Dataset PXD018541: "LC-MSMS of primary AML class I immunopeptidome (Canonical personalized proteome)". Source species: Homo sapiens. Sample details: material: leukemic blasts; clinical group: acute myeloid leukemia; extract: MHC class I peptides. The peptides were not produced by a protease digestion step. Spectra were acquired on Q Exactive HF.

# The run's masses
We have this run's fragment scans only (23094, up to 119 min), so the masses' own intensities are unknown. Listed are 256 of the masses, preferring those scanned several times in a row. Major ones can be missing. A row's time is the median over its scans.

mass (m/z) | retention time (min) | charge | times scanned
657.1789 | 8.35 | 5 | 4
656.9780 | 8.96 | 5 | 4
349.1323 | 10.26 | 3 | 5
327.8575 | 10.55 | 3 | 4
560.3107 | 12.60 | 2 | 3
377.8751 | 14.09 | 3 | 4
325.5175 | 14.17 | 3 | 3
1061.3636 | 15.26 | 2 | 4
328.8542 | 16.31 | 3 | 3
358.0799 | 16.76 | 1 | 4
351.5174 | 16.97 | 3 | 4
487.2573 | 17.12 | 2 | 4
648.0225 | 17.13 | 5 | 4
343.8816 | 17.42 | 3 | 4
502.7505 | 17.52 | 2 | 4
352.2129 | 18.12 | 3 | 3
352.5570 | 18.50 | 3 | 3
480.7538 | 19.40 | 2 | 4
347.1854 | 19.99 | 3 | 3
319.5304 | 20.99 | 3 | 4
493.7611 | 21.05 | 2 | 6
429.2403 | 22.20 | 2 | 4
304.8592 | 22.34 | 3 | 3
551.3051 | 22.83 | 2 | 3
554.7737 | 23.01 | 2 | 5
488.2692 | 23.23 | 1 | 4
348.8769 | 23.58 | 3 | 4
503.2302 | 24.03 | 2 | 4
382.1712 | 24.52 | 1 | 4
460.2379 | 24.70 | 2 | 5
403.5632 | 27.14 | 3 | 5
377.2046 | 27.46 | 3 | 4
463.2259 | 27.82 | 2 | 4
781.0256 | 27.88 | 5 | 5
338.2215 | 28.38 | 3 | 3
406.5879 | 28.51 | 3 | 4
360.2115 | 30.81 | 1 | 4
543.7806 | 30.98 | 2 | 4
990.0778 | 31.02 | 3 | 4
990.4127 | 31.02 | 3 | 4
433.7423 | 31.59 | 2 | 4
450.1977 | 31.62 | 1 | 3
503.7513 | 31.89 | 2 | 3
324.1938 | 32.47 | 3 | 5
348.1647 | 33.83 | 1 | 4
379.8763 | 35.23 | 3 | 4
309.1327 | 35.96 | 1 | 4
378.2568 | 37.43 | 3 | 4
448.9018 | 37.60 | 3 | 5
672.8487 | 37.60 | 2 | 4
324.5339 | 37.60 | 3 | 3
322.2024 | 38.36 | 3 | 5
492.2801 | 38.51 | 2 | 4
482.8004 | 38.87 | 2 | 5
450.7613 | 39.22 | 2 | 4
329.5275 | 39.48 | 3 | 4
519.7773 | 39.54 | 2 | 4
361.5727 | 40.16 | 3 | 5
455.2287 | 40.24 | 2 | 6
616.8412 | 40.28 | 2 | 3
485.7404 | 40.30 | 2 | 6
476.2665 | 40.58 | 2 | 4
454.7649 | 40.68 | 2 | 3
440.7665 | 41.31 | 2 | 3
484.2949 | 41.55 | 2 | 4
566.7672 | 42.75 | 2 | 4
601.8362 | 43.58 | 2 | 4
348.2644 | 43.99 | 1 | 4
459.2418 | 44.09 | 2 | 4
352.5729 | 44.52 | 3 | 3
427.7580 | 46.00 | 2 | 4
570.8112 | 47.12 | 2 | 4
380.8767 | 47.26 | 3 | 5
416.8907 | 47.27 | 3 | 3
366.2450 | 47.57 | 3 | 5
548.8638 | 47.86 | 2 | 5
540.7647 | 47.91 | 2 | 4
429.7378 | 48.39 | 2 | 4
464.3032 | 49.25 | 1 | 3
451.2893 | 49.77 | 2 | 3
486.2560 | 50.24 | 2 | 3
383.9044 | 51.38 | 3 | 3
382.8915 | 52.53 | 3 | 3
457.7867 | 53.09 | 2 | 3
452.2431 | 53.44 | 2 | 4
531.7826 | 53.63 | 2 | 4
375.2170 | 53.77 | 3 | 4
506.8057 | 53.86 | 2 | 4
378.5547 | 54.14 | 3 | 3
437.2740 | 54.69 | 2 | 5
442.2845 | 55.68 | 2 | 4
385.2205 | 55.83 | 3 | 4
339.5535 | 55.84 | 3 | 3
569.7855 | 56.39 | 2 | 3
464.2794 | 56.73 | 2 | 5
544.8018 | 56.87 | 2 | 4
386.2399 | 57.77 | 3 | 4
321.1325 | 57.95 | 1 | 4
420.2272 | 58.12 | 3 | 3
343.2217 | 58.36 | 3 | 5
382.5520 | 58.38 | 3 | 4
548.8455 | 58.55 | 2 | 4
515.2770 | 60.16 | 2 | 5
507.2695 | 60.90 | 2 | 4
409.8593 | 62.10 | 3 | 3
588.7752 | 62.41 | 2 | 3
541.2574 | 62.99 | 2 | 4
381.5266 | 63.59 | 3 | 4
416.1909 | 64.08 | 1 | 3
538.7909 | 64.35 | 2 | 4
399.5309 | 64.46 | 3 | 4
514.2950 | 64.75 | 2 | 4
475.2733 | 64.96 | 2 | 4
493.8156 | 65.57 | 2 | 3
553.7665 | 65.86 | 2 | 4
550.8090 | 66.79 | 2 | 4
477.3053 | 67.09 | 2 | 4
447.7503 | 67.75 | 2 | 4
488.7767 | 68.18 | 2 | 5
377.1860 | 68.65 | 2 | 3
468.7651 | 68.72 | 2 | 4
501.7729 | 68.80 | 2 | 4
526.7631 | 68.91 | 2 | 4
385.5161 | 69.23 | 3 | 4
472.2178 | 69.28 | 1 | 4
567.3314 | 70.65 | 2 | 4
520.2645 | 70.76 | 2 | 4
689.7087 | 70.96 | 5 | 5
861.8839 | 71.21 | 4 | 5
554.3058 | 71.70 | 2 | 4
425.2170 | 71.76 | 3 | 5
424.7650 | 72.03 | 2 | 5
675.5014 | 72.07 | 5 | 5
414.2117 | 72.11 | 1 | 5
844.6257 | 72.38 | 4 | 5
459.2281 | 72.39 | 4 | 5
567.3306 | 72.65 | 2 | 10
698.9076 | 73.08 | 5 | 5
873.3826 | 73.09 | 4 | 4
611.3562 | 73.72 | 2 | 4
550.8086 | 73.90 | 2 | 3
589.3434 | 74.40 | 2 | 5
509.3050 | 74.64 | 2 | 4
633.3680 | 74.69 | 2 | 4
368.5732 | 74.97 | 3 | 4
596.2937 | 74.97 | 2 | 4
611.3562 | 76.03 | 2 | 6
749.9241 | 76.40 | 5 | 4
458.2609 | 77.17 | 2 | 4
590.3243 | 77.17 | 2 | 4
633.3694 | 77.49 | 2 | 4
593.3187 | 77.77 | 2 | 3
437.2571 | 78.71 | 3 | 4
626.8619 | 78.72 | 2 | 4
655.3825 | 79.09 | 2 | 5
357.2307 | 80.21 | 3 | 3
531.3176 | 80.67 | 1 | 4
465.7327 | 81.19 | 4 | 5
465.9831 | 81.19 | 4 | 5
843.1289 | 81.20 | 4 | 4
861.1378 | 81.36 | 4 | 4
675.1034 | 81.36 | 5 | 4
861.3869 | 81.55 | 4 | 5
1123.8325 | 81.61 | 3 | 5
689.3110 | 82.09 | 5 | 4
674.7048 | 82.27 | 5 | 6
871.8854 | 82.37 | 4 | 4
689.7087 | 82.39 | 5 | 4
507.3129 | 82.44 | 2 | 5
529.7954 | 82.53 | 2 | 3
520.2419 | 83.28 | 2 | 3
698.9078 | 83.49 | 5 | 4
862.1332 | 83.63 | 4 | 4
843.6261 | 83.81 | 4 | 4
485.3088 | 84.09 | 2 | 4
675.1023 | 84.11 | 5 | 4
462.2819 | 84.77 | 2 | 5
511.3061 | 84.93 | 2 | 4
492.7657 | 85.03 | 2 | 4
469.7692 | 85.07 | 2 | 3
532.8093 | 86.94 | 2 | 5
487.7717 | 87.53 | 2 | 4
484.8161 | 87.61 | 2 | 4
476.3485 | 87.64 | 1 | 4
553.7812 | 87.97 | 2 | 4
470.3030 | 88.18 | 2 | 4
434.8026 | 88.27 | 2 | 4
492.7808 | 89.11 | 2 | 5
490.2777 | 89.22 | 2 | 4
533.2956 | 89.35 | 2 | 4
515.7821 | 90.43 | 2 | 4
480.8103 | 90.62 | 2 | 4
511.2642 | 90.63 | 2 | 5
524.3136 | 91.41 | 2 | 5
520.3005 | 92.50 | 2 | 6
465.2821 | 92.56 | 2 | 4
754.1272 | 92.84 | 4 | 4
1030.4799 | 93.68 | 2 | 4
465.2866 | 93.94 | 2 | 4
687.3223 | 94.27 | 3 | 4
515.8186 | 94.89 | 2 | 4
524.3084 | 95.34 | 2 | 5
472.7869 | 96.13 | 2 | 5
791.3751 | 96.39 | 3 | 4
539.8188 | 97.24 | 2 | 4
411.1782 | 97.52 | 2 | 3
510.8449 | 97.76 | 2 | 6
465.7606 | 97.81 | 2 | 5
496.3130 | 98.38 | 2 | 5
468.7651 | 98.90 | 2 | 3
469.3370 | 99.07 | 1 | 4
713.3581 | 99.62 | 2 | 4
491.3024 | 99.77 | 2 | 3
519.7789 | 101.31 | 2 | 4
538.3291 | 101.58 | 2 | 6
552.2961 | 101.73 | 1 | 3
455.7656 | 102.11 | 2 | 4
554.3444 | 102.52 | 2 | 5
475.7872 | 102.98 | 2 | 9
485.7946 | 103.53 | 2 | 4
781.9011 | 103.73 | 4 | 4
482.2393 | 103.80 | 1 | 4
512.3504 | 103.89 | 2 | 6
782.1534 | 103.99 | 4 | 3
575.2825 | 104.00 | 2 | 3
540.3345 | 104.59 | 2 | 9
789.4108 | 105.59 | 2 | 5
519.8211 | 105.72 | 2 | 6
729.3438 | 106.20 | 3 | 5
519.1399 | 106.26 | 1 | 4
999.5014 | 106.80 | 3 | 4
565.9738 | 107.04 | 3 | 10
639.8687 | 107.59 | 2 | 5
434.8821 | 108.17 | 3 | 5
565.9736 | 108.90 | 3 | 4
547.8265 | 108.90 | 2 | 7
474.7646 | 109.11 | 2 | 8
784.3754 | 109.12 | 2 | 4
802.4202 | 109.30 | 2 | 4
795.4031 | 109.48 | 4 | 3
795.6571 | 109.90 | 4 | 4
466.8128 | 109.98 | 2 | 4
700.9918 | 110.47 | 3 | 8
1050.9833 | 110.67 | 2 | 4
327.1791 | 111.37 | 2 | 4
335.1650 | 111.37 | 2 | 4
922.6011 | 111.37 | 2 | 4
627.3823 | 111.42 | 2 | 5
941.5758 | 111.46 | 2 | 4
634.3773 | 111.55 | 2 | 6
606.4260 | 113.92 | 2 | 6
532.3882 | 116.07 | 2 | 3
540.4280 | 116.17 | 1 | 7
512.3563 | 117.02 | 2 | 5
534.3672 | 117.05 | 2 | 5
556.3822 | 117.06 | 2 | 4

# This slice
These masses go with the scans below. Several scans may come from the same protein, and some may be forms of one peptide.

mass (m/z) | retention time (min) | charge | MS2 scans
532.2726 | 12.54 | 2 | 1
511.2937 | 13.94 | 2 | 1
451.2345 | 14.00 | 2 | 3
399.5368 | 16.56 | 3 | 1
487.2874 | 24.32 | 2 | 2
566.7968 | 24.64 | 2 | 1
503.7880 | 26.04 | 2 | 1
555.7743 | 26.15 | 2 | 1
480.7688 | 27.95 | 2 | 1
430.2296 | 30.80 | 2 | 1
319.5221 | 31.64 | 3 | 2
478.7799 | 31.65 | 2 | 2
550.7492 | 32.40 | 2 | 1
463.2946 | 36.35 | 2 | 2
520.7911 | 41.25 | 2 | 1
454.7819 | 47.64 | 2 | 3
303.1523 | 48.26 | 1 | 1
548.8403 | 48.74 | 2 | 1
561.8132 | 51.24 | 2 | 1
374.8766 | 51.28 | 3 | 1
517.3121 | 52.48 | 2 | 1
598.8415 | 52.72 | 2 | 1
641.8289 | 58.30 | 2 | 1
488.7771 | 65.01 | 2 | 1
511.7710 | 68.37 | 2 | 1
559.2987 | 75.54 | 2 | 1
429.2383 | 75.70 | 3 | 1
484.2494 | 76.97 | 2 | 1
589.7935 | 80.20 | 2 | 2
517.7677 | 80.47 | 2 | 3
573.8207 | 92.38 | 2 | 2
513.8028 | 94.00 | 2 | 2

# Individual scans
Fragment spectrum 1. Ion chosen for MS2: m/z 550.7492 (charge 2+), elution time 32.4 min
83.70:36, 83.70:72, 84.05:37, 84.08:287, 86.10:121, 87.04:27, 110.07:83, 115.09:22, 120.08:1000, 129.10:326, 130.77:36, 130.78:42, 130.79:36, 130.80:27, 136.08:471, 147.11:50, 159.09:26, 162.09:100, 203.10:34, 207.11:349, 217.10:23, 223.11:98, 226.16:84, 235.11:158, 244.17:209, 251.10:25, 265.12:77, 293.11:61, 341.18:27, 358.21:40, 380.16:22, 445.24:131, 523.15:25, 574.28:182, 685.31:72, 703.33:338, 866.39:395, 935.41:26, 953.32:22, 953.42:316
Ranked matches:
* FSYEESNPK [99%]
Source protein: Signal peptide peptidase (HM13, Q8TCT9)
Ions assigned: {"120.08": "immonium F", "136.08": "immonium Y", "866.39": "y7", "207.11": "a2", "703.33": "y6", "129.10": "y1-H2O", "953.42": "y8", "84.08": "immonium K-NH3", "244.17": "y2", "574.28": "y5", "235.11": "b2", "445.24": "y4", "223.11": "int. SY-CO", "226.16": "y2-H2O", "265.12": "int. YE-CO", "685.31": "y6-H2O", "293.11": "int. YE", "147.11": "y1", "358.21": "y3", "84.05": "immonium E-H2O", "341.18": "y3-NH3", "935.41": "y8-H2O", "251.10": "int. SY", "217.10": "b2-H2O", "380.16": "b3-H2O"}

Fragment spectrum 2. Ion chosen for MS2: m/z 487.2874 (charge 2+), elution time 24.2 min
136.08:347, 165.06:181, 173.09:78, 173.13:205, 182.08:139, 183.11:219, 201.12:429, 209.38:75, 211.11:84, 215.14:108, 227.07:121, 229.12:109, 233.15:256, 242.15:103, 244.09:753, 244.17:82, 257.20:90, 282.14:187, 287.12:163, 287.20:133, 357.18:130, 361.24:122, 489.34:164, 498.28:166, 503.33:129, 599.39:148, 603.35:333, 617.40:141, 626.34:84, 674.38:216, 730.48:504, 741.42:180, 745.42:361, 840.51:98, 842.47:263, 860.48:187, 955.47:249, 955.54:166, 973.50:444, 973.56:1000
Ranked matches:
* DQLQKKTL [98%]
Source protein: TRAF3-interacting JNK-activating modulator (TRAF3IP3, Q9Y228)
Ions assigned: {"973.56": "precursor", "244.09": "b2", "730.48": "y6", "842.47": "b7", "233.15": "y2", "741.42": "b6", "489.34": "y4", "599.39": "y5-H2O", "617.40": "y5", "357.18": "b3", "361.24": "y3", "227.07": "b2-NH3", "215.14": "y2-H2O"}

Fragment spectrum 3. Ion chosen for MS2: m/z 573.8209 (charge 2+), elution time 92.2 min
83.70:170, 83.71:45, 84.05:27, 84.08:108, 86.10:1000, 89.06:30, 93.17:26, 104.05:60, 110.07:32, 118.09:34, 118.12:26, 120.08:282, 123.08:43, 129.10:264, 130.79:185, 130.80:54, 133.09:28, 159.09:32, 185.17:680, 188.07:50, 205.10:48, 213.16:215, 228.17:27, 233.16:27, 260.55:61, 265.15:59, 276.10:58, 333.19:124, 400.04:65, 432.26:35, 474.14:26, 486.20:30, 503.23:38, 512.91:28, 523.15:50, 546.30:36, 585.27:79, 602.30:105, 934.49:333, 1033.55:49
Ranked matches:
* IVSGMLNVKW [99%]
Source protein: Translocon-associated protein subunit beta (SSR2, P43308)
Ions assigned: {"86.10": "immonium L/I", "185.17": "a2", "934.49": "y8", "213.16": "b2", "333.19": "y2", "84.08": "immonium K-NH3", "104.05": "immonium M", "276.10": "int. SGM", "1033.55": "y9", "205.10": "y1", "546.30": "y4", "432.26": "y3", "159.09": "immonium W", "228.17": "int. VK"}

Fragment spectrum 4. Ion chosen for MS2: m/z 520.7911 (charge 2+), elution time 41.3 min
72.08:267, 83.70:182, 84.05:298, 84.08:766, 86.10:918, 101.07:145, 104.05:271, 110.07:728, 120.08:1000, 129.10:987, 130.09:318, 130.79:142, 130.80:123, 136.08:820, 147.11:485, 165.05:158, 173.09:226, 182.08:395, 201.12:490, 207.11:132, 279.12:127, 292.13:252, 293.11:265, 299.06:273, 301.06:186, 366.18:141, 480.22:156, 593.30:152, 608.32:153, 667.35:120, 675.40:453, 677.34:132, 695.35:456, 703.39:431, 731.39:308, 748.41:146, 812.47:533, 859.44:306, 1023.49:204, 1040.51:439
Ranked matches:
* DIHNISTLK [99%]
Source protein: 5'-3' exoribonuclease 1 (XRN1, Q8IZH2)
Ions assigned: {"129.10": "y1-H2O", "86.10": "immonium L/I", "84.08": "immonium K-NH3", "110.07": "immonium H", "812.47": "y7", "201.12": "a2", "147.11": "y1", "675.40": "y6", "130.09": "y1-NH3", "480.22": "b4", "593.30": "b5", "366.18": "b3"}

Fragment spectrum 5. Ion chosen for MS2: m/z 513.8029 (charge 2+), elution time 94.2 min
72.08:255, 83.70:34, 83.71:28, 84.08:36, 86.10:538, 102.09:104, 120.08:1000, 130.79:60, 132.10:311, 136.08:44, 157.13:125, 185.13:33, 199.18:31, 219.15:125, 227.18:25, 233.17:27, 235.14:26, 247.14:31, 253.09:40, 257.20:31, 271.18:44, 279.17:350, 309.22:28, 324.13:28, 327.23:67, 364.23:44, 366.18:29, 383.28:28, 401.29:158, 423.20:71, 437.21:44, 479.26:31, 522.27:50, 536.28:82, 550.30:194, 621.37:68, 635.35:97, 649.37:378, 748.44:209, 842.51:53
Ranked matches:
* ILHDAVVFL [99%]
Source protein: Histone-lysine N-methyltransferase 2A (KMT2A, Q03164)
Ions assigned: {"120.08": "immonium F", "86.10": "immonium L/I", "649.37": "b6", "279.17": "y2", "132.10": "y1", "72.08": "immonium V", "748.44": "b7", "550.30": "b5", "219.15": "int. VF-CO", "423.20": "int. HDAV", "621.37": "a6", "437.21": "int. LHDA", "364.23": "b3", "253.09": "int. HD", "199.18": "a2", "479.26": "b4", "247.14": "int. VF", "366.18": "int. LHD", "324.13": "int. HDA", "227.18": "b2"}

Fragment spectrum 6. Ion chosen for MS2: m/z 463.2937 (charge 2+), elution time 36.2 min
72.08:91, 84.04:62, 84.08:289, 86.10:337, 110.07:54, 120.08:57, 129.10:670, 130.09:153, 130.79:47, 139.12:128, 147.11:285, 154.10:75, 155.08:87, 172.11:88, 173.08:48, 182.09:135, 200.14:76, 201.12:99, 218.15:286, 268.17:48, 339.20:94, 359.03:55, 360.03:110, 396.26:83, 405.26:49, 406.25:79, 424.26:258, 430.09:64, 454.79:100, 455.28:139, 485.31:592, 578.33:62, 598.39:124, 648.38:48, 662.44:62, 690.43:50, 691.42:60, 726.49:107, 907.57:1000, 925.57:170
Ranked matches:
* QAKLPGIAK [99%]
Source protein: Reticulon-3 (RTN3, O95197)
Ions assigned: {"129.10": "y1-H2O", "485.31": "y5", "86.10": "immonium L/I", "84.08": "immonium K-NH3", "218.15": "y2", "147.11": "y1", "424.26": "b4-NH3", "130.09": "y1-NH3", "182.09": "b2-H2O", "598.39": "y6", "726.49": "y7", "454.79": "precursor-NH3++", "201.12": "y2-NH3", "339.20": "int. PGIA", "172.11": "a2", "155.08": "int. PG", "396.26": "int. KLPG", "200.14": "y2-H2O", "578.33": "b6-NH3", "84.04": "immonium Q-NH3", "691.42": "b7-NH3", "690.43": "b7-H2O", "268.17": "int. LPG"}

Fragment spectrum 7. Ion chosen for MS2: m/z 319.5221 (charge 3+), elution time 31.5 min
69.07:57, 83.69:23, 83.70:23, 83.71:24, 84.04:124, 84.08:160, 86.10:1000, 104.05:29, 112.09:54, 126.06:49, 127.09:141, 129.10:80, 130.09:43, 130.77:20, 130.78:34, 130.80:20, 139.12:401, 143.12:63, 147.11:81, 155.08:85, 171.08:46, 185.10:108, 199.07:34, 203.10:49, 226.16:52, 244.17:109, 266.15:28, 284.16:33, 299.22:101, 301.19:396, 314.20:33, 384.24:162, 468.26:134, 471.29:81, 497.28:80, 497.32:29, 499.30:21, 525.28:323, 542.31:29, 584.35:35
Ranked matches:
* ESIRGIGPK [99%]
Source protein: Flap endonuclease 1 (FEN1, P39748)
Ions assigned: {"86.10": "immonium L/I", "301.19": "y3", "525.28": "b5-H2O", "384.24": "int. RGIG", "84.08": "immonium K-NH3", "127.09": "int. GP-CO", "468.26": "b4-H2O", "84.04": "immonium E-H2O", "244.17": "y2", "155.08": "int. GP", "471.29": "y5", "147.11": "y1", "129.10": "y1-H2O", "112.09": "immonium R-NH3", "226.16": "y2-H2O", "130.09": "y1-NH3", "199.07": "b2-H2O", "314.20": "y6++", "284.16": "y3-NH3"}

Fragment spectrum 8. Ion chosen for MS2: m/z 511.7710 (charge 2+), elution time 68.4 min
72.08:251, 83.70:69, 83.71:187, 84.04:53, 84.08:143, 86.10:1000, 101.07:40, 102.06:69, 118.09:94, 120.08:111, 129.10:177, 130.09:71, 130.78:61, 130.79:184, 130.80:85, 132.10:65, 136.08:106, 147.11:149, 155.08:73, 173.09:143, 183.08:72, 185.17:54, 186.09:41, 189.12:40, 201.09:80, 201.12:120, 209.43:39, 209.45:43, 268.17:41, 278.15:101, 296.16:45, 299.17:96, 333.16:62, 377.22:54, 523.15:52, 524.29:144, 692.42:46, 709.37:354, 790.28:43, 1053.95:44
Ranked matches:
* EALGQFVMK [99%]
Source protein: Guanine nucleotide-binding protein subunit beta-5 (GNB5, O14775)
Ions assigned: {"86.10": "immonium L/I", "709.37": "y6", "72.08": "immonium V", "129.10": "y1-H2O", "147.11": "y1", "524.29": "y4", "173.09": "a2", "84.08": "immonium K-NH3", "120.08": "immonium F", "278.15": "y2", "299.17": "int. LGQ", "201.09": "b2", "183.08": "b2-H2O", "130.09": "y1-NH3", "102.06": "a1", "333.16": "int. GQF", "377.22": "y3", "84.04": "immonium E-H2O", "296.16": "b3-H2O", "186.09": "int. GQ", "101.07": "immonium Q"}

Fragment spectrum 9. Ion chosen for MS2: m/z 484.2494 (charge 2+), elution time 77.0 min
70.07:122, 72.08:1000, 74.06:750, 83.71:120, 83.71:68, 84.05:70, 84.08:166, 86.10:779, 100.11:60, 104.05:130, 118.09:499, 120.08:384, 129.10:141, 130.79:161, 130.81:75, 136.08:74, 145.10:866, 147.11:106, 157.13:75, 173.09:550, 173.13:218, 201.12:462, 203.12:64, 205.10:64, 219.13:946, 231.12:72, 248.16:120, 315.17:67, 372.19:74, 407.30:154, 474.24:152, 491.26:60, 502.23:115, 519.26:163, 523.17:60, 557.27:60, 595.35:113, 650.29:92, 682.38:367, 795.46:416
Ranked matches:
* FGTNVMVTV [99%]
Source protein: Signal peptide peptidase (HM13, Q8TCT9)
Ions assigned: {"72.08": "immonium V", "219.13": "y2", "74.06": "immonium T", "118.09": "y1", "201.12": "y2-H2O", "120.08": "immonium F", "519.26": "b5", "104.05": "immonium M", "502.23": "b5-NH3", "650.29": "b6", "372.19": "int. GTNV", "315.17": "int. TNV", "205.10": "b2", "491.26": "a5"}

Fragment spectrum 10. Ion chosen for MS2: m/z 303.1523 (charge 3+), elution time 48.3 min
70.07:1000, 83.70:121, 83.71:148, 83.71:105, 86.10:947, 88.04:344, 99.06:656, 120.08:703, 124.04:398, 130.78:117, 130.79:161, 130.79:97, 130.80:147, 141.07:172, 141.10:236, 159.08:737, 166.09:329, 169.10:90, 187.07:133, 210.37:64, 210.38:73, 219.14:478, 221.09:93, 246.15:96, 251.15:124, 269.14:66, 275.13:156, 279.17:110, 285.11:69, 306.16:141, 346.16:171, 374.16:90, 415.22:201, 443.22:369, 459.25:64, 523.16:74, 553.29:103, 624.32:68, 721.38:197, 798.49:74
Ranked matches:
* DAPAHHLF [99%]
Source protein: RNA cytidine acetyltransferase (NAT10, Q9H0A0) (or a close relative)
Ions assigned: {"70.07": "immonium P", "86.10": "immonium L/I", "159.08": "a2", "120.08": "immonium F", "443.22": "int. PAHH", "88.04": "a1", "166.09": "y1", "141.10": "int. AP-CO", "721.38": "y6", "346.16": "int. AHH", "275.13": "int. HH", "306.16": "int. PAH", "187.07": "b2", "251.15": "int. HL", "279.17": "y2", "553.29": "y4", "169.10": "int. AP", "624.32": "y5", "459.25": "int. AHHL"}

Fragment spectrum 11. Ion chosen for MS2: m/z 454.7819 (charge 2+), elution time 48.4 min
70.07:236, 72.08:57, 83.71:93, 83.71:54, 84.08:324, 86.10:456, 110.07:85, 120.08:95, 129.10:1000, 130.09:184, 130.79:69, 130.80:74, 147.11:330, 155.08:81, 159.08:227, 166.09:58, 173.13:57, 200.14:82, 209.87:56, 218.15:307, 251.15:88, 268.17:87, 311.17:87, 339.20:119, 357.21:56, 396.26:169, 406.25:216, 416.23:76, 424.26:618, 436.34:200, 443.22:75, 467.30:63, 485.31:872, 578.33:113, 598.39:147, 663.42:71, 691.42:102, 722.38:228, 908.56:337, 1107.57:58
Against scan 6, this peptide measures about 17.02 Da lighter. The peaks in common include scan 6's y1, y2, y5 and y6.
Ranked matches:
* (pyro)-QAKLPGIAK [99%]
Source protein: Reticulon-3 (RTN3, O95197)
Ions assigned: {"129.10": "y1-H2O", "485.31": "y5", "424.26": "b4", "86.10": "immonium L/I", "908.56": "precursor", "147.11": "y1", "84.08": "immonium K-NH3", "218.15": "y2", "70.07": "immonium P", "406.25": "b4-H2O", "130.09": "y1-NH3", "396.26": "a4", "598.39": "y6", "339.20": "int. PGIA", "578.33": "b6", "691.42": "b7", "268.17": "int. LPG", "311.17": "b3", "200.14": "y2-H2O", "155.08": "a2", "663.42": "a7"}

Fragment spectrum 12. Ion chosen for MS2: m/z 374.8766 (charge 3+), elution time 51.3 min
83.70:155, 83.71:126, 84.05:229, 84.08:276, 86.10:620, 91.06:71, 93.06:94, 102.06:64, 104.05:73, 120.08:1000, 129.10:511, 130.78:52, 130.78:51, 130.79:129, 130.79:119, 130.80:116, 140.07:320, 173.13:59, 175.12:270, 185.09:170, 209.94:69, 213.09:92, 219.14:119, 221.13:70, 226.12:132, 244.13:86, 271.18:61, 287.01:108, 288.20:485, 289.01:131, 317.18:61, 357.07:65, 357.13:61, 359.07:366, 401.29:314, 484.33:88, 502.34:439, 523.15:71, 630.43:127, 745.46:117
Ranked matches:
* ETFDKTILR [99%]
Source protein: Zinc finger CCHC domain-containing protein 2 (ZCCHC2, Q9C0B9)
Ions assigned: {"120.08": "immonium F", "86.10": "immonium L/I", "288.20": "y2", "502.34": "y4", "401.29": "y3", "84.08": "immonium K-NH3", "175.12": "y1", "84.05": "immonium E-H2O", "630.43": "y5", "745.46": "y6", "213.09": "b2-H2O", "484.33": "y4-H2O", "244.13": "int. DK", "102.06": "a1", "271.18": "y2-NH3"}

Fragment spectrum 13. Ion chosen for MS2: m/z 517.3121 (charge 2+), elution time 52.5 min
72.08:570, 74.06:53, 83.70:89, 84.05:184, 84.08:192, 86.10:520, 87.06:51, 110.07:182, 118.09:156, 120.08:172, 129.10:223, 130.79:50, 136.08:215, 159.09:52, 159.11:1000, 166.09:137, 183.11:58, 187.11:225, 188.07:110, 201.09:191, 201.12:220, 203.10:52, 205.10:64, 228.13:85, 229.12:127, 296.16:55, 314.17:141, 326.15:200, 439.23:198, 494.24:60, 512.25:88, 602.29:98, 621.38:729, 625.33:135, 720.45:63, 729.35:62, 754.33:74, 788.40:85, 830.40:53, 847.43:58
Ranked matches:
* EALVPVIHR [90%]
Source protein: Mitogen-activated protein kinase kinase kinase 11 (MAP3K11, Q16584)
Ions assigned: {"621.38": "y5", "72.08": "immonium V", "86.10": "immonium L/I", "201.09": "b2", "84.05": "immonium E-H2O", "110.07": "immonium H", "314.17": "b3", "720.45": "y6", "296.16": "b3-H2O"}

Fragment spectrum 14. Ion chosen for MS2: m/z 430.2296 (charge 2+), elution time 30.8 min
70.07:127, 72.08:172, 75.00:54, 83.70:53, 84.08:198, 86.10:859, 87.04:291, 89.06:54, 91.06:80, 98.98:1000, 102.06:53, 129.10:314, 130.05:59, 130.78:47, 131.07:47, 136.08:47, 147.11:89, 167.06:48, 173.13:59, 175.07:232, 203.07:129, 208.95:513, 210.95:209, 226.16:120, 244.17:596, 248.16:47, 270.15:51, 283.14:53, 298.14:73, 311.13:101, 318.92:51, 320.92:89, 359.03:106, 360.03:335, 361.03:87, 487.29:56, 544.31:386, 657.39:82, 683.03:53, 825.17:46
Ranked matches:
* DSLGGSVPK [99%]
Source protein: Ras-responsive element-binding protein 1 (RREB1, Q92766)
Ions assigned: {"86.10": "immonium L/I", "244.17": "y2", "544.31": "y6", "129.10": "y1-H2O", "175.07": "a2", "84.08": "immonium K-NH3", "72.08": "immonium V", "203.07": "b2", "70.07": "immonium P", "226.16": "y2-H2O", "147.11": "y1", "657.39": "y7", "298.14": "b3-H2O", "487.29": "y5"}

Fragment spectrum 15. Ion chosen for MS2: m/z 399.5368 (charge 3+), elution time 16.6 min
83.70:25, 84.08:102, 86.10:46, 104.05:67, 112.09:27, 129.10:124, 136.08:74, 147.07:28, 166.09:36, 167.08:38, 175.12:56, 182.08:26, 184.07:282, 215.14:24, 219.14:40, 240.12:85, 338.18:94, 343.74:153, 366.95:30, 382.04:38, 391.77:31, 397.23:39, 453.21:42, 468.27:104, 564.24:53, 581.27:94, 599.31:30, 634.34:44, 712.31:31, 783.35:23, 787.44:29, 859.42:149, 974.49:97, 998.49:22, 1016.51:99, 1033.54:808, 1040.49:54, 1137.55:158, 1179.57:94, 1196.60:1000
Ranked matches:
* RTRAMQDRY [99%]
Source protein: Splicing factor 3A subunit 3 (SF3A3, Q12874)
Ions assigned: {"1196.60": "precursor", "859.42": "b7", "468.27": "b4-NH3", "581.27": "y4", "338.18": "y2", "136.08": "immonium Y", "104.05": "immonium M", "1040.49": "y8", "564.24": "y4-NH3", "453.21": "y3", "397.23": "b3-NH3", "712.31": "y5", "599.31": "b5-NH3", "112.09": "immonium R-NH3", "182.08": "y1", "783.35": "y6", "998.49": "b8-NH3"}

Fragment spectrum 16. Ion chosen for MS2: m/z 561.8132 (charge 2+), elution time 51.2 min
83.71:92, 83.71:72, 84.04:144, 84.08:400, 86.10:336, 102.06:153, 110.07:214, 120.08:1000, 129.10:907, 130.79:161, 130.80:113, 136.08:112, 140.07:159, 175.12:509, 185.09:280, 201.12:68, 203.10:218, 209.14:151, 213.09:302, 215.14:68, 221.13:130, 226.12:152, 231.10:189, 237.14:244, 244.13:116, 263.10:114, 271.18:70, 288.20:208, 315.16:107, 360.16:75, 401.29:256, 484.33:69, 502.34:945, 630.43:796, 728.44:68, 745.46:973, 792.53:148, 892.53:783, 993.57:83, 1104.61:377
The same neutral mass as scan 12, in a different charge state and at about the same time. Recurring here: scan 12's y1, y2, y3, y4, y5 and y6.
Ranked matches:
* ETFDKTILR [99%]
Source protein: Zinc finger CCHC domain-containing protein 2 (ZCCHC2, Q9C0B9)
Ions assigned: {"120.08": "immonium F", "745.46": "y6", "502.34": "y4", "630.43": "y5", "892.53": "y7", "175.12": "y1", "84.08": "immonium K-NH3", "86.10": "immonium L/I", "213.09": "b2-H2O", "401.29": "y3", "203.10": "a2", "288.20": "y2", "231.10": "b2", "102.06": "a1", "84.04": "immonium E-H2O", "244.13": "int. DK", "263.10": "int. FD", "993.57": "y8", "360.16": "b3-H2O", "271.18": "y2-NH3", "484.33": "y4-H2O", "215.14": "int. TI", "728.44": "y6-NH3"}

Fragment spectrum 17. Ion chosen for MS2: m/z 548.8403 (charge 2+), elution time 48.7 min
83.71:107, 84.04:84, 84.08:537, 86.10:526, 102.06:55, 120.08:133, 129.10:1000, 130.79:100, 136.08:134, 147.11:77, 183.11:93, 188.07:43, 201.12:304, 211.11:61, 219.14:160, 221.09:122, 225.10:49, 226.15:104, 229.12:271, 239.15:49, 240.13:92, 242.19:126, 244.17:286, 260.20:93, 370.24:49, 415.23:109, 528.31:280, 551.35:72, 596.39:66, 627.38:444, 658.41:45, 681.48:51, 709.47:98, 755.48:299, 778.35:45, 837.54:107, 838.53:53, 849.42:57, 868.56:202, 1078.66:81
Ranked matches:
* EVLKVLGNPK [99%]
Source protein: Myosin light polypeptide 6 (MYL6, P60660) (or a close relative)
Ions assigned: {"129.10": "y1-H2O", "84.08": "immonium K-NH3", "86.10": "immonium L/I", "627.38": "y6", "201.12": "a2", "755.48": "y7", "244.17": "y2", "528.31": "y5", "229.12": "b2", "868.56": "y8", "242.19": "int. LK", "415.23": "y4", "226.15": "y2-H2O", "84.04": "immonium E-H2O", "147.11": "y1", "551.35": "b5-H2O", "211.11": "b2-H2O", "102.06": "a1"}

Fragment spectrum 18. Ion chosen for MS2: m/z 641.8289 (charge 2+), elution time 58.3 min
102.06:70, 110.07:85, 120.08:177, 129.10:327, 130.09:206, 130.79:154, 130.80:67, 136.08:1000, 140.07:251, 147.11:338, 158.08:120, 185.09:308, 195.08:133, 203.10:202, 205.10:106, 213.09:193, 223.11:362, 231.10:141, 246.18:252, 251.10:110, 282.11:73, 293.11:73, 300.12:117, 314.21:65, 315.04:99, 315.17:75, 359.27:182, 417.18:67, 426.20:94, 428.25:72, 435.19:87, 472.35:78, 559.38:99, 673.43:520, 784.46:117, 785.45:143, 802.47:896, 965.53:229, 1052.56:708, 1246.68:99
Ranked matches:
* ETSYENSLLVK [99%]
Source protein: Origin recognition complex subunit 2 (ORC2, Q13416)
Ions assigned: {"136.08": "immonium Y", "802.47": "y7", "1052.56": "y9", "673.43": "y6", "223.11": "int. SY-CO", "147.11": "y1", "129.10": "y1-H2O", "246.18": "y2", "965.53": "y8", "130.09": "y1-NH3", "203.10": "a2", "213.09": "b2-H2O", "359.27": "y3", "785.45": "y7-NH3", "231.10": "b2", "300.12": "b3-H2O", "784.46": "y7-H2O", "251.10": "int. SY", "559.38": "y5", "472.35": "y4", "315.17": "int. NSL", "293.11": "int. YE", "428.25": "int. NSLL", "102.06": "a1", "314.21": "int. SLL"}

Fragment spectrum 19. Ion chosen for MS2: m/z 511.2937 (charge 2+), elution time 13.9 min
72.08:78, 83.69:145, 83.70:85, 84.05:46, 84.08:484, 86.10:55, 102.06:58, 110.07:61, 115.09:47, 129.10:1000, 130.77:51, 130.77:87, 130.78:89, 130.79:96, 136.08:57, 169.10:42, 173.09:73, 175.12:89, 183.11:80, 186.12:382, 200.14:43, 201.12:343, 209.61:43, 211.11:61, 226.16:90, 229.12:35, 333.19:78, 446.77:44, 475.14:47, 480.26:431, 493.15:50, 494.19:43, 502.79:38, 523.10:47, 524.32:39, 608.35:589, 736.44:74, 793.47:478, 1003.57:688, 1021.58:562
Ranked matches:
* EVGKKFSAR [99%]
Source protein: TBC1 domain family member 9B (TBC1D9B, Q66K14)
Ions assigned: {"608.35": "y5", "1021.58": "precursor", "84.08": "immonium K-NH3", "793.47": "y7", "480.26": "y4", "201.12": "a2", "175.12": "y1", "72.08": "immonium V", "333.19": "y3", "736.44": "y6", "211.11": "b2-H2O", "102.06": "a1", "84.05": "immonium E-H2O", "446.77": "y8++", "524.32": "b5-H2O", "229.12": "b2"}

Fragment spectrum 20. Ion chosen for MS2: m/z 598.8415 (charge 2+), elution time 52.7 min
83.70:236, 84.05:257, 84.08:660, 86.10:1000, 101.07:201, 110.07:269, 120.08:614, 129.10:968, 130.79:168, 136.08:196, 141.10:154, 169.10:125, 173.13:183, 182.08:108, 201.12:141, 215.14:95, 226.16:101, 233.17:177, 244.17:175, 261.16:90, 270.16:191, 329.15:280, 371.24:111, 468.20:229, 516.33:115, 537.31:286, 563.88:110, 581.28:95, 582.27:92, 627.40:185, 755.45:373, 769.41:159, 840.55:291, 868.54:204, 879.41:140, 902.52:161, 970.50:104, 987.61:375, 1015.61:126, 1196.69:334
Ranked matches:
* ITRQKQLFY [99%]
Source protein: Mortality factor 4-like protein 1 (MORF4L1, Q9UBU8)
Ions assigned: {"86.10": "immonium L/I", "84.08": "immonium K-NH3", "120.08": "immonium F", "987.61": "a8", "755.45": "b6", "840.55": "a7", "329.15": "y2", "84.05": "immonium Q-NH3", "868.54": "b7", "101.07": "immonium Q", "136.08": "immonium Y", "627.40": "b5", "1015.61": "b8", "371.24": "b3", "182.08": "y1", "215.14": "b2"}

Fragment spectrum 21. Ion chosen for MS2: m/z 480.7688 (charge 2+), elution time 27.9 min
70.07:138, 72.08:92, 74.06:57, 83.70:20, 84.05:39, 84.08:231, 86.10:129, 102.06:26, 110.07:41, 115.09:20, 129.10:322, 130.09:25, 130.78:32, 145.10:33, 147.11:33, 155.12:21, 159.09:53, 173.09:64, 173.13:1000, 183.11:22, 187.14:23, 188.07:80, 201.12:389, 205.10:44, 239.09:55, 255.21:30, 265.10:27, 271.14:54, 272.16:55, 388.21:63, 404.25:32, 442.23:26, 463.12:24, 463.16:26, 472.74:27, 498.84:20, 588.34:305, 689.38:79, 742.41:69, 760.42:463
Ranked matches:
* TVATPSSGLK [85%]
Source protein: Histone-lysine N-methyltransferase 2A (KMT2A, Q03164)
Ions assigned: {"173.13": "a2", "760.42": "y8", "201.12": "b2", "129.10": "y1-H2O", "588.34": "y6", "84.08": "immonium K-NH3", "70.07": "immonium P", "86.10": "immonium L/I", "72.08": "immonium V", "689.38": "y7", "742.41": "y8-H2O", "173.09": "int. AT", "74.06": "a1", "272.16": "b3", "147.11": "y1", "145.10": "int. AT-CO", "404.25": "y4", "442.23": "int. PSSGL", "130.09": "y1-NH3", "183.11": "b2-H2O"}

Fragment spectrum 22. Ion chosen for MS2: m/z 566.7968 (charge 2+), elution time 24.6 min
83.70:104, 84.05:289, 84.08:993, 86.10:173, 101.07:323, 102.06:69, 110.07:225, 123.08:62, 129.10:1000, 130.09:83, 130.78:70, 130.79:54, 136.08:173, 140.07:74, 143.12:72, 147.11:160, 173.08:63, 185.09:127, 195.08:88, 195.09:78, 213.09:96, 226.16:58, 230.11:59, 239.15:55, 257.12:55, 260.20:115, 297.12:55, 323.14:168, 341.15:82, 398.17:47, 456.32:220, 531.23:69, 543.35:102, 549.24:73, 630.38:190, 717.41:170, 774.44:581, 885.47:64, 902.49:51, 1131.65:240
Ranked matches:
* ETQGSSSPVLK [99%]
Source protein: Bridge-like lipid transfer protein family member 2 (BLTP2, Q14667)
Ions assigned: {"129.10": "y1-H2O", "84.08": "immonium K-NH3", "774.44": "y8", "101.07": "immonium Q", "84.05": "immonium E-H2O", "456.32": "y4", "630.38": "y6", "86.10": "immonium L/I", "717.41": "y7", "147.11": "y1", "260.20": "y2", "543.35": "y5", "213.09": "b2-H2O", "130.09": "y1-NH3", "341.15": "b3-H2O", "102.06": "a1", "885.47": "y9-NH3", "902.49": "y9", "398.17": "b4-H2O"}

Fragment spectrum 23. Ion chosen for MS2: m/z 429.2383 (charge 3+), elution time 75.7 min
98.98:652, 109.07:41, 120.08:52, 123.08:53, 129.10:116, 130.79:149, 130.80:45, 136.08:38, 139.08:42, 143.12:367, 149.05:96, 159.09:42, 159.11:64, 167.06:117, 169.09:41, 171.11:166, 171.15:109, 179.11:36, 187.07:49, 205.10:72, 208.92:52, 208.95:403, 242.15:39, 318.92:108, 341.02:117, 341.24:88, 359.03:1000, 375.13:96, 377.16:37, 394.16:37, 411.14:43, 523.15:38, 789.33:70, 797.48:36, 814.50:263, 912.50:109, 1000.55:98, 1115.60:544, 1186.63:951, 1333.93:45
Ranked matches:
* VAGEDARIRLW [90%]
Source protein: Coronin-7 (CORO7, P57737)
Ions assigned: {"1186.63": "y10", "1115.60": "y9", "143.12": "a2", "814.50": "y6", "171.11": "b2", "912.50": "y7-NH3", "205.10": "y1", "159.09": "immonium W", "797.48": "y6-NH3"}

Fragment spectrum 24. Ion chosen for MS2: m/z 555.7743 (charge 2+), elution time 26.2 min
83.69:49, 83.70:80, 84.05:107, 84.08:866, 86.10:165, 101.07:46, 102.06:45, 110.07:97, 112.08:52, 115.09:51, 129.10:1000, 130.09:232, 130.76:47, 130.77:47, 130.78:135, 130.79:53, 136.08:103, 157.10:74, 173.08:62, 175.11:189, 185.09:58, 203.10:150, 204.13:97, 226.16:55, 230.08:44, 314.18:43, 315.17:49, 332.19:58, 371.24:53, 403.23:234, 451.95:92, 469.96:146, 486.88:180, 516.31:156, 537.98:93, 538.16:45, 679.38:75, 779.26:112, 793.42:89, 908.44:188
Ranked matches:
* TTDNYIAQGK [99%]
Source protein: tRNA (guanine(27)-N(2))-dimethyltransferase (TRMT1L, Q7Z2T5)
Ions assigned: {"129.10": "y1-H2O", "84.08": "immonium K-NH3", "403.23": "y4", "130.09": "y1-NH3", "175.11": "a2", "908.44": "y8", "86.10": "immonium L/I", "516.31": "y5", "203.10": "b2", "84.05": "immonium Q-NH3", "136.08": "immonium Y", "204.13": "y2", "793.42": "y7", "679.38": "y6", "332.19": "y3", "185.09": "b2-H2O", "315.17": "y3-NH3", "101.07": "immonium Q", "314.18": "y3-H2O"}

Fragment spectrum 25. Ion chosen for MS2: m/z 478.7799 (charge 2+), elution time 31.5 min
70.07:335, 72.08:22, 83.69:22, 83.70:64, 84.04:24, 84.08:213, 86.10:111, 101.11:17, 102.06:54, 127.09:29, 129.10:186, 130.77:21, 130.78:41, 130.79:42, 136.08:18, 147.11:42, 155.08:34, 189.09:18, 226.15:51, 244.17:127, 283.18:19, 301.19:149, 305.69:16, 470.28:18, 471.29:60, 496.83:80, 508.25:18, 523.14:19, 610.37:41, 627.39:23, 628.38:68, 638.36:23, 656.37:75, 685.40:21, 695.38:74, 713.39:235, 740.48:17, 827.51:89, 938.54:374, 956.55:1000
Same neutral mass as scan 7, at another charge and at about the same time. The peaks in common include that scan's y1, y2, y3 and y5.
Ranked matches:
* ESIRGIGPK [99%]
Source protein: Flap endonuclease 1 (FEN1, P39748)
Ions assigned: {"956.55": "precursor", "70.07": "immonium P", "713.39": "b7", "84.08": "immonium K-NH3", "129.10": "y1-H2O", "301.19": "y3", "244.17": "y2", "86.10": "immonium L/I", "827.51": "y8", "656.37": "b6", "695.38": "b7-H2O", "628.38": "a6", "471.29": "y5", "102.06": "a1", "226.15": "y2-H2O", "147.11": "y1", "610.37": "y6-NH3", "84.04": "immonium E-H2O", "627.39": "y6", "638.36": "b6-H2O", "685.40": "a7", "283.18": "y3-H2O", "189.09": "a2", "101.11": "immonium K", "740.48": "y7", "305.69": "y6-NH3++"}

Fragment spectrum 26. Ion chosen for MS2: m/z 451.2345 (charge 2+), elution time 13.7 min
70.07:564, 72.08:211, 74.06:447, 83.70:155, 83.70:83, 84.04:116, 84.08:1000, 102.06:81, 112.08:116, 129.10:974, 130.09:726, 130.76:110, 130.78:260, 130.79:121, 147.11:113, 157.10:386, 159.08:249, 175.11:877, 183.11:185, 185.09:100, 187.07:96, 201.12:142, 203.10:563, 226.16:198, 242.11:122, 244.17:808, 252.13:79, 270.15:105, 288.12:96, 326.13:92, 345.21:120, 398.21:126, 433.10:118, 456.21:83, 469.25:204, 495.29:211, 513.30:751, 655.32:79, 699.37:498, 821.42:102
Ranked matches:
* TTGEPATPK [99%]
Source protein: MSL complex subunit 3 (MSL3, Q8N5Y2)
Ions assigned: {"84.08": "immonium K-NH3", "129.10": "y1-H2O", "175.11": "a2", "244.17": "y2", "513.30": "y5", "130.09": "y1-NH3", "70.07": "immonium P", "203.10": "b2", "699.37": "y7", "74.06": "a1", "159.08": "int. TG", "495.29": "y5-H2O", "226.16": "y2-H2O", "242.11": "b3-H2O", "345.21": "y3", "84.04": "immonium E-H2O", "147.11": "y1", "270.15": "int. PAT", "185.09": "b2-H2O", "187.07": "int. GE", "288.12": "int. TGE", "102.06": "immonium E", "252.13": "int. PAT-H2O"}

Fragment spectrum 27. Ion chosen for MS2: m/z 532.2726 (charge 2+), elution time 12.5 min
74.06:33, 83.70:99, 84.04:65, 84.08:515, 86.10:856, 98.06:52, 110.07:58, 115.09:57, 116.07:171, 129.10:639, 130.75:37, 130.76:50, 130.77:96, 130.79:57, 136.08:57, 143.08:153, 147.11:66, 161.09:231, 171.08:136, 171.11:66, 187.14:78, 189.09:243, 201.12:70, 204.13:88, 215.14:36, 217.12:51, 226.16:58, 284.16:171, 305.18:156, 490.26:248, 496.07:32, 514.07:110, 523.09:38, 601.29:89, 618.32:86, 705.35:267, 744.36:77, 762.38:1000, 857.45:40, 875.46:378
Ranked matches:
* STLGSQGQTGK [99%]
Source protein: Mediator of RNA polymerase II transcription subunit 20 (MED20, Q9H944)
Ions assigned: {"762.38": "y8", "86.10": "immonium L/I", "129.10": "y1-H2O", "84.08": "immonium K-NH3", "875.46": "y9", "705.35": "y7", "490.26": "y5", "189.09": "b2", "161.09": "a2", "284.16": "b3-H2O", "305.18": "y3", "171.08": "b2-H2O", "601.29": "y6-NH3", "204.13": "y2", "618.32": "y6", "187.14": "int. TL-CO", "744.36": "y8-H2O", "147.11": "y1", "171.11": "int. LG", "84.04": "immonium Q-NH3", "857.45": "y9-H2O", "215.14": "int. TL", "74.06": "immonium T"}

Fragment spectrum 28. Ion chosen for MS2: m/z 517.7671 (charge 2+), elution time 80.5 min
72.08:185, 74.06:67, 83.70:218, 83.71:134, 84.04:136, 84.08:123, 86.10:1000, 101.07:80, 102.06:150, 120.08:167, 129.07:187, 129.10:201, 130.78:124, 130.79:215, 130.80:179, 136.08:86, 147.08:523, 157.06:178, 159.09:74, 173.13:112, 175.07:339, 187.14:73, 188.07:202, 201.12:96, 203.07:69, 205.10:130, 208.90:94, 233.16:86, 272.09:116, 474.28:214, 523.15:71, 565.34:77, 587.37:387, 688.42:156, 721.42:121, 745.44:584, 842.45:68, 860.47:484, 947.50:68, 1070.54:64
Ranked matches:
* SSDGTIRLW [99%]
Source protein: WD repeat-containing protein 48 (WDR48, Q8TAF3)
Ions assigned: {"86.10": "immonium L/I", "745.44": "y6", "147.08": "a2", "860.47": "y7", "587.37": "y4", "175.07": "b2", "474.28": "y3", "157.06": "b2-H2O", "688.42": "y5", "205.10": "y1", "272.09": "b3-H2O", "159.09": "immonium W", "203.07": "int. SD", "947.50": "y8", "842.45": "y7-H2O", "74.06": "immonium T"}

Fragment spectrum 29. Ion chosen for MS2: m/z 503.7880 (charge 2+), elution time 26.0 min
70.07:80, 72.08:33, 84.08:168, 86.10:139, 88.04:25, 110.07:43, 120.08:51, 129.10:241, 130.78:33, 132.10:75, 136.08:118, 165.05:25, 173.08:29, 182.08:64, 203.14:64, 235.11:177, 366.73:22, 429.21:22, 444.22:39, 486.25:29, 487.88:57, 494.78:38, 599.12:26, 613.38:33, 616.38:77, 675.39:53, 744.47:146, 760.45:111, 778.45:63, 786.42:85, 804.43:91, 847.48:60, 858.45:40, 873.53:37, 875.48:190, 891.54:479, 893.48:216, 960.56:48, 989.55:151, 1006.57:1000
Ranked matches:
* DFKRKEAL [99%]
Source protein: Signal transducer and activator of transcription 4 (STAT4, Q14765)
Ions assigned: {"1006.57": "precursor", "891.54": "y7", "875.48": "b7", "235.11": "a2", "84.08": "immonium K-NH3", "744.47": "y6", "86.10": "immonium L/I", "804.43": "b6", "786.42": "b6-H2O", "616.38": "y5", "132.10": "y1", "203.14": "y2", "847.48": "a7", "675.39": "b5", "120.08": "immonium F", "858.45": "b7-NH3", "494.78": "precursor-H2O++", "873.53": "y7-H2O", "88.04": "a1"}

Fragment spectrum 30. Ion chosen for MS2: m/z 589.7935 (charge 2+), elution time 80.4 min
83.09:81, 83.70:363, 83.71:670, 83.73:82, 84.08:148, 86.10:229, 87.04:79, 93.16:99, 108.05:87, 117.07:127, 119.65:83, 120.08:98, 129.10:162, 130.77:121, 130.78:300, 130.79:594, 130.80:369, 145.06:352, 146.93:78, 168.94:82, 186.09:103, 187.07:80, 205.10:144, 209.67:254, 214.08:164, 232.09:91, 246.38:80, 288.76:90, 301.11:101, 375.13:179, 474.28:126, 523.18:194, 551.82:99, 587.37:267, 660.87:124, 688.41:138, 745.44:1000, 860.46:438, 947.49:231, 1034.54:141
Against scan 28, this peptide measures about 144.05 Da heavier. Recurring here: that scan's y1, y3, y4, y5, y6, y7 and y8.
Ranked matches:
* SGSSDGTIRLW [99%]
Source protein: WD repeat-containing protein 48 (WDR48, Q8TAF3)
Ions assigned: {"745.44": "y6", "860.46": "y7", "145.06": "b2", "587.37": "y4", "947.49": "y8", "86.10": "immonium L/I", "214.08": "b3-H2O", "205.10": "y1", "1034.54": "y9", "688.41": "y5", "117.07": "a2", "474.28": "y3", "301.11": "b4-H2O", "232.09": "b3"}

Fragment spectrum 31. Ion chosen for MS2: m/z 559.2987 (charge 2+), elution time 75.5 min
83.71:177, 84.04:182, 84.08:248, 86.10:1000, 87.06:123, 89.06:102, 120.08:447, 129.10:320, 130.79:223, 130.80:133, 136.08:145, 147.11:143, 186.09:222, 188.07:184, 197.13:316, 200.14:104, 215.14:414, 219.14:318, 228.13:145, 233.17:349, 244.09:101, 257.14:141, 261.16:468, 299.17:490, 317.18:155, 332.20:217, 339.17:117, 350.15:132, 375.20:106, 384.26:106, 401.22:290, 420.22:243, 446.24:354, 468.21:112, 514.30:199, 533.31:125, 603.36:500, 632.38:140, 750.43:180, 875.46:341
Ranked matches:
* EINEVLSWK [99%]
Source protein: MSL complex subunit 3 (MSL3, Q8N5Y2) (or a close relative)
Ions assigned: {"86.10": "immonium L/I", "215.14": "a2", "875.46": "y7", "129.10": "y1-H2O", "84.08": "immonium K-NH3", "420.22": "y3", "84.04": "immonium E-H2O", "147.11": "y1", "632.38": "y5", "533.31": "y4", "87.06": "immonium N", "339.17": "b3-H2O", "468.21": "b4-H2O"}

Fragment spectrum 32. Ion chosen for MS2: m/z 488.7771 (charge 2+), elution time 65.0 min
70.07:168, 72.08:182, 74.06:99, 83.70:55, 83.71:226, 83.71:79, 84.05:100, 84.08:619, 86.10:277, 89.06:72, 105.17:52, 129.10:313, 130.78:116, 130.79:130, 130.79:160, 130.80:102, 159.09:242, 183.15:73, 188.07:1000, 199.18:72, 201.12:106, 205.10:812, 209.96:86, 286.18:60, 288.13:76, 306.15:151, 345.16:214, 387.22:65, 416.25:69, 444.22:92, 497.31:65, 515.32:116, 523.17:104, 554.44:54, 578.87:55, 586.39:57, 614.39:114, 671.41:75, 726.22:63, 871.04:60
Ranked matches:
* KTSVVVGTW [99%]
Source protein: Endoplasmic reticulum lectin 1 (ERLEC1, Q96DZ1)
Ions assigned: {"205.10": "y1", "84.08": "immonium K-NH3", "159.09": "immonium W", "345.16": "y3-H2O", "72.08": "immonium V", "306.15": "y2", "515.32": "b5", "614.39": "b6", "74.06": "immonium T", "444.22": "y4-H2O", "288.13": "y2-H2O", "671.41": "b7", "416.25": "b4", "387.22": "int. TSVV", "497.31": "b5-H2O", "286.18": "int. SVV", "586.39": "a6"}

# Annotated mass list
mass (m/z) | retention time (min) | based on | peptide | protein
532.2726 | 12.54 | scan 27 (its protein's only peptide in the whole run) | STLGSQGQTGK | MED20 (rests on one peptide)
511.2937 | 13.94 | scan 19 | EVGKKFSAR | TBC1D9B
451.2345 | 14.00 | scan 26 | TTGEPATPK | MSL3
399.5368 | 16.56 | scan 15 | RTRAMQDRY | SF3A3
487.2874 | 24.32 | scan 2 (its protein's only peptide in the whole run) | DQLQKKTL | TRAF3IP3 (rests on one peptide)
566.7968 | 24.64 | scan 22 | ETQGSSSPVLK | BLTP2
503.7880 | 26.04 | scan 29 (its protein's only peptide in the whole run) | DFKRKEAL | STAT4 (rests on one peptide)
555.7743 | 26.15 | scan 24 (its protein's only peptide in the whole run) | TTDNYIAQGK | TRMT1L (rests on one peptide)
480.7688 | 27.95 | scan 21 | TVATPSSGLK | KMT2A
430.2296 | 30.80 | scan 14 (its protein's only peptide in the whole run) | DSLGGSVPK | RREB1 (rests on one peptide)
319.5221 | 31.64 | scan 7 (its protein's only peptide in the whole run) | ESIRGIGPK | FEN1 (rests on one peptide)
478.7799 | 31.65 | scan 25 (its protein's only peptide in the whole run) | ESIRGIGPK | FEN1 (rests on one peptide)
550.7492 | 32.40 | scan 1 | FSYEESNPK | HM13
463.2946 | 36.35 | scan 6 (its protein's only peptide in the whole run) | QAKLPGIAK | RTN3 (rests on one peptide)
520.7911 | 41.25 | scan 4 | DIHNISTLK | XRN1
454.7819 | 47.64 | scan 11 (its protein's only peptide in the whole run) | (pyro)-QAKLPGIAK | RTN3 (rests on one peptide)
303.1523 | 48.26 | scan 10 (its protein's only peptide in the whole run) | DAPAHHLF | NAT10 (or a close relative) (rests on one peptide)
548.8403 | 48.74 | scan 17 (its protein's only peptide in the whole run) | EVLKVLGNPK | MYL6 (or a close relative) (rests on one peptide)
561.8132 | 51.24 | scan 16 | ETFDKTILR | ZCCHC2
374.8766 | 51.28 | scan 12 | ETFDKTILR | ZCCHC2
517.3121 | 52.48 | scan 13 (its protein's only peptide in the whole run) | EALVPVIHR | MAP3K11 (rests on one peptide)
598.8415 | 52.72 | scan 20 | ITRQKQLFY | MORF4L1
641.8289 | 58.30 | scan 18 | ETSYENSLLVK | ORC2
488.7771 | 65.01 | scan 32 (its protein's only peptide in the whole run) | KTSVVVGTW | ERLEC1 (rests on one peptide)
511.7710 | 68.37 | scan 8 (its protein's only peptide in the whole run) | EALGQFVMK | GNB5 (rests on one peptide)
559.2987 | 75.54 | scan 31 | EINEVLSWK | MSL3 (or a close relative)
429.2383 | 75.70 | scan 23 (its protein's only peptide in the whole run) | VAGEDARIRLW | CORO7 (rests on one peptide)
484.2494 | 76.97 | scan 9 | FGTNVMVTV | HM13
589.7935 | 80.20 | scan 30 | SGSSDGTIRLW | WDR48
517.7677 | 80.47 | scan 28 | SSDGTIRLW | WDR48
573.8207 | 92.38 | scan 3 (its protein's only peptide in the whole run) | IVSGMLNVKW | SSR2 (rests on one peptide)
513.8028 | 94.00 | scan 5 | ILHDAVVFL | KMT2A

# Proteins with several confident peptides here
- Scans 1 and 9: 2 peptides of Signal peptide peptidase (HM13, Q8TCT9). These scans cover residues 224-232 and 344-352 of its 377 residues.
- Scans 5 and 21: 2 peptides of Histone-lysine N-methyltransferase 2A (KMT2A, Q03164). These scans cover residues 3210-3219 and 3722-3730 of its 3969 residues.
- Scans 26 and 31: 2 peptides of MSL complex subunit 3 (MSL3, Q8N5Y2). These scans cover residues 328-336 and 424-432 of its 521 residues. 1 of the peptides could also come from a close relative.
- Scans 28 and 30: 2 peptides of WD repeat-containing protein 48 (WDR48, Q8TAF3). These scans cover residues 227-237 of its 677 residues.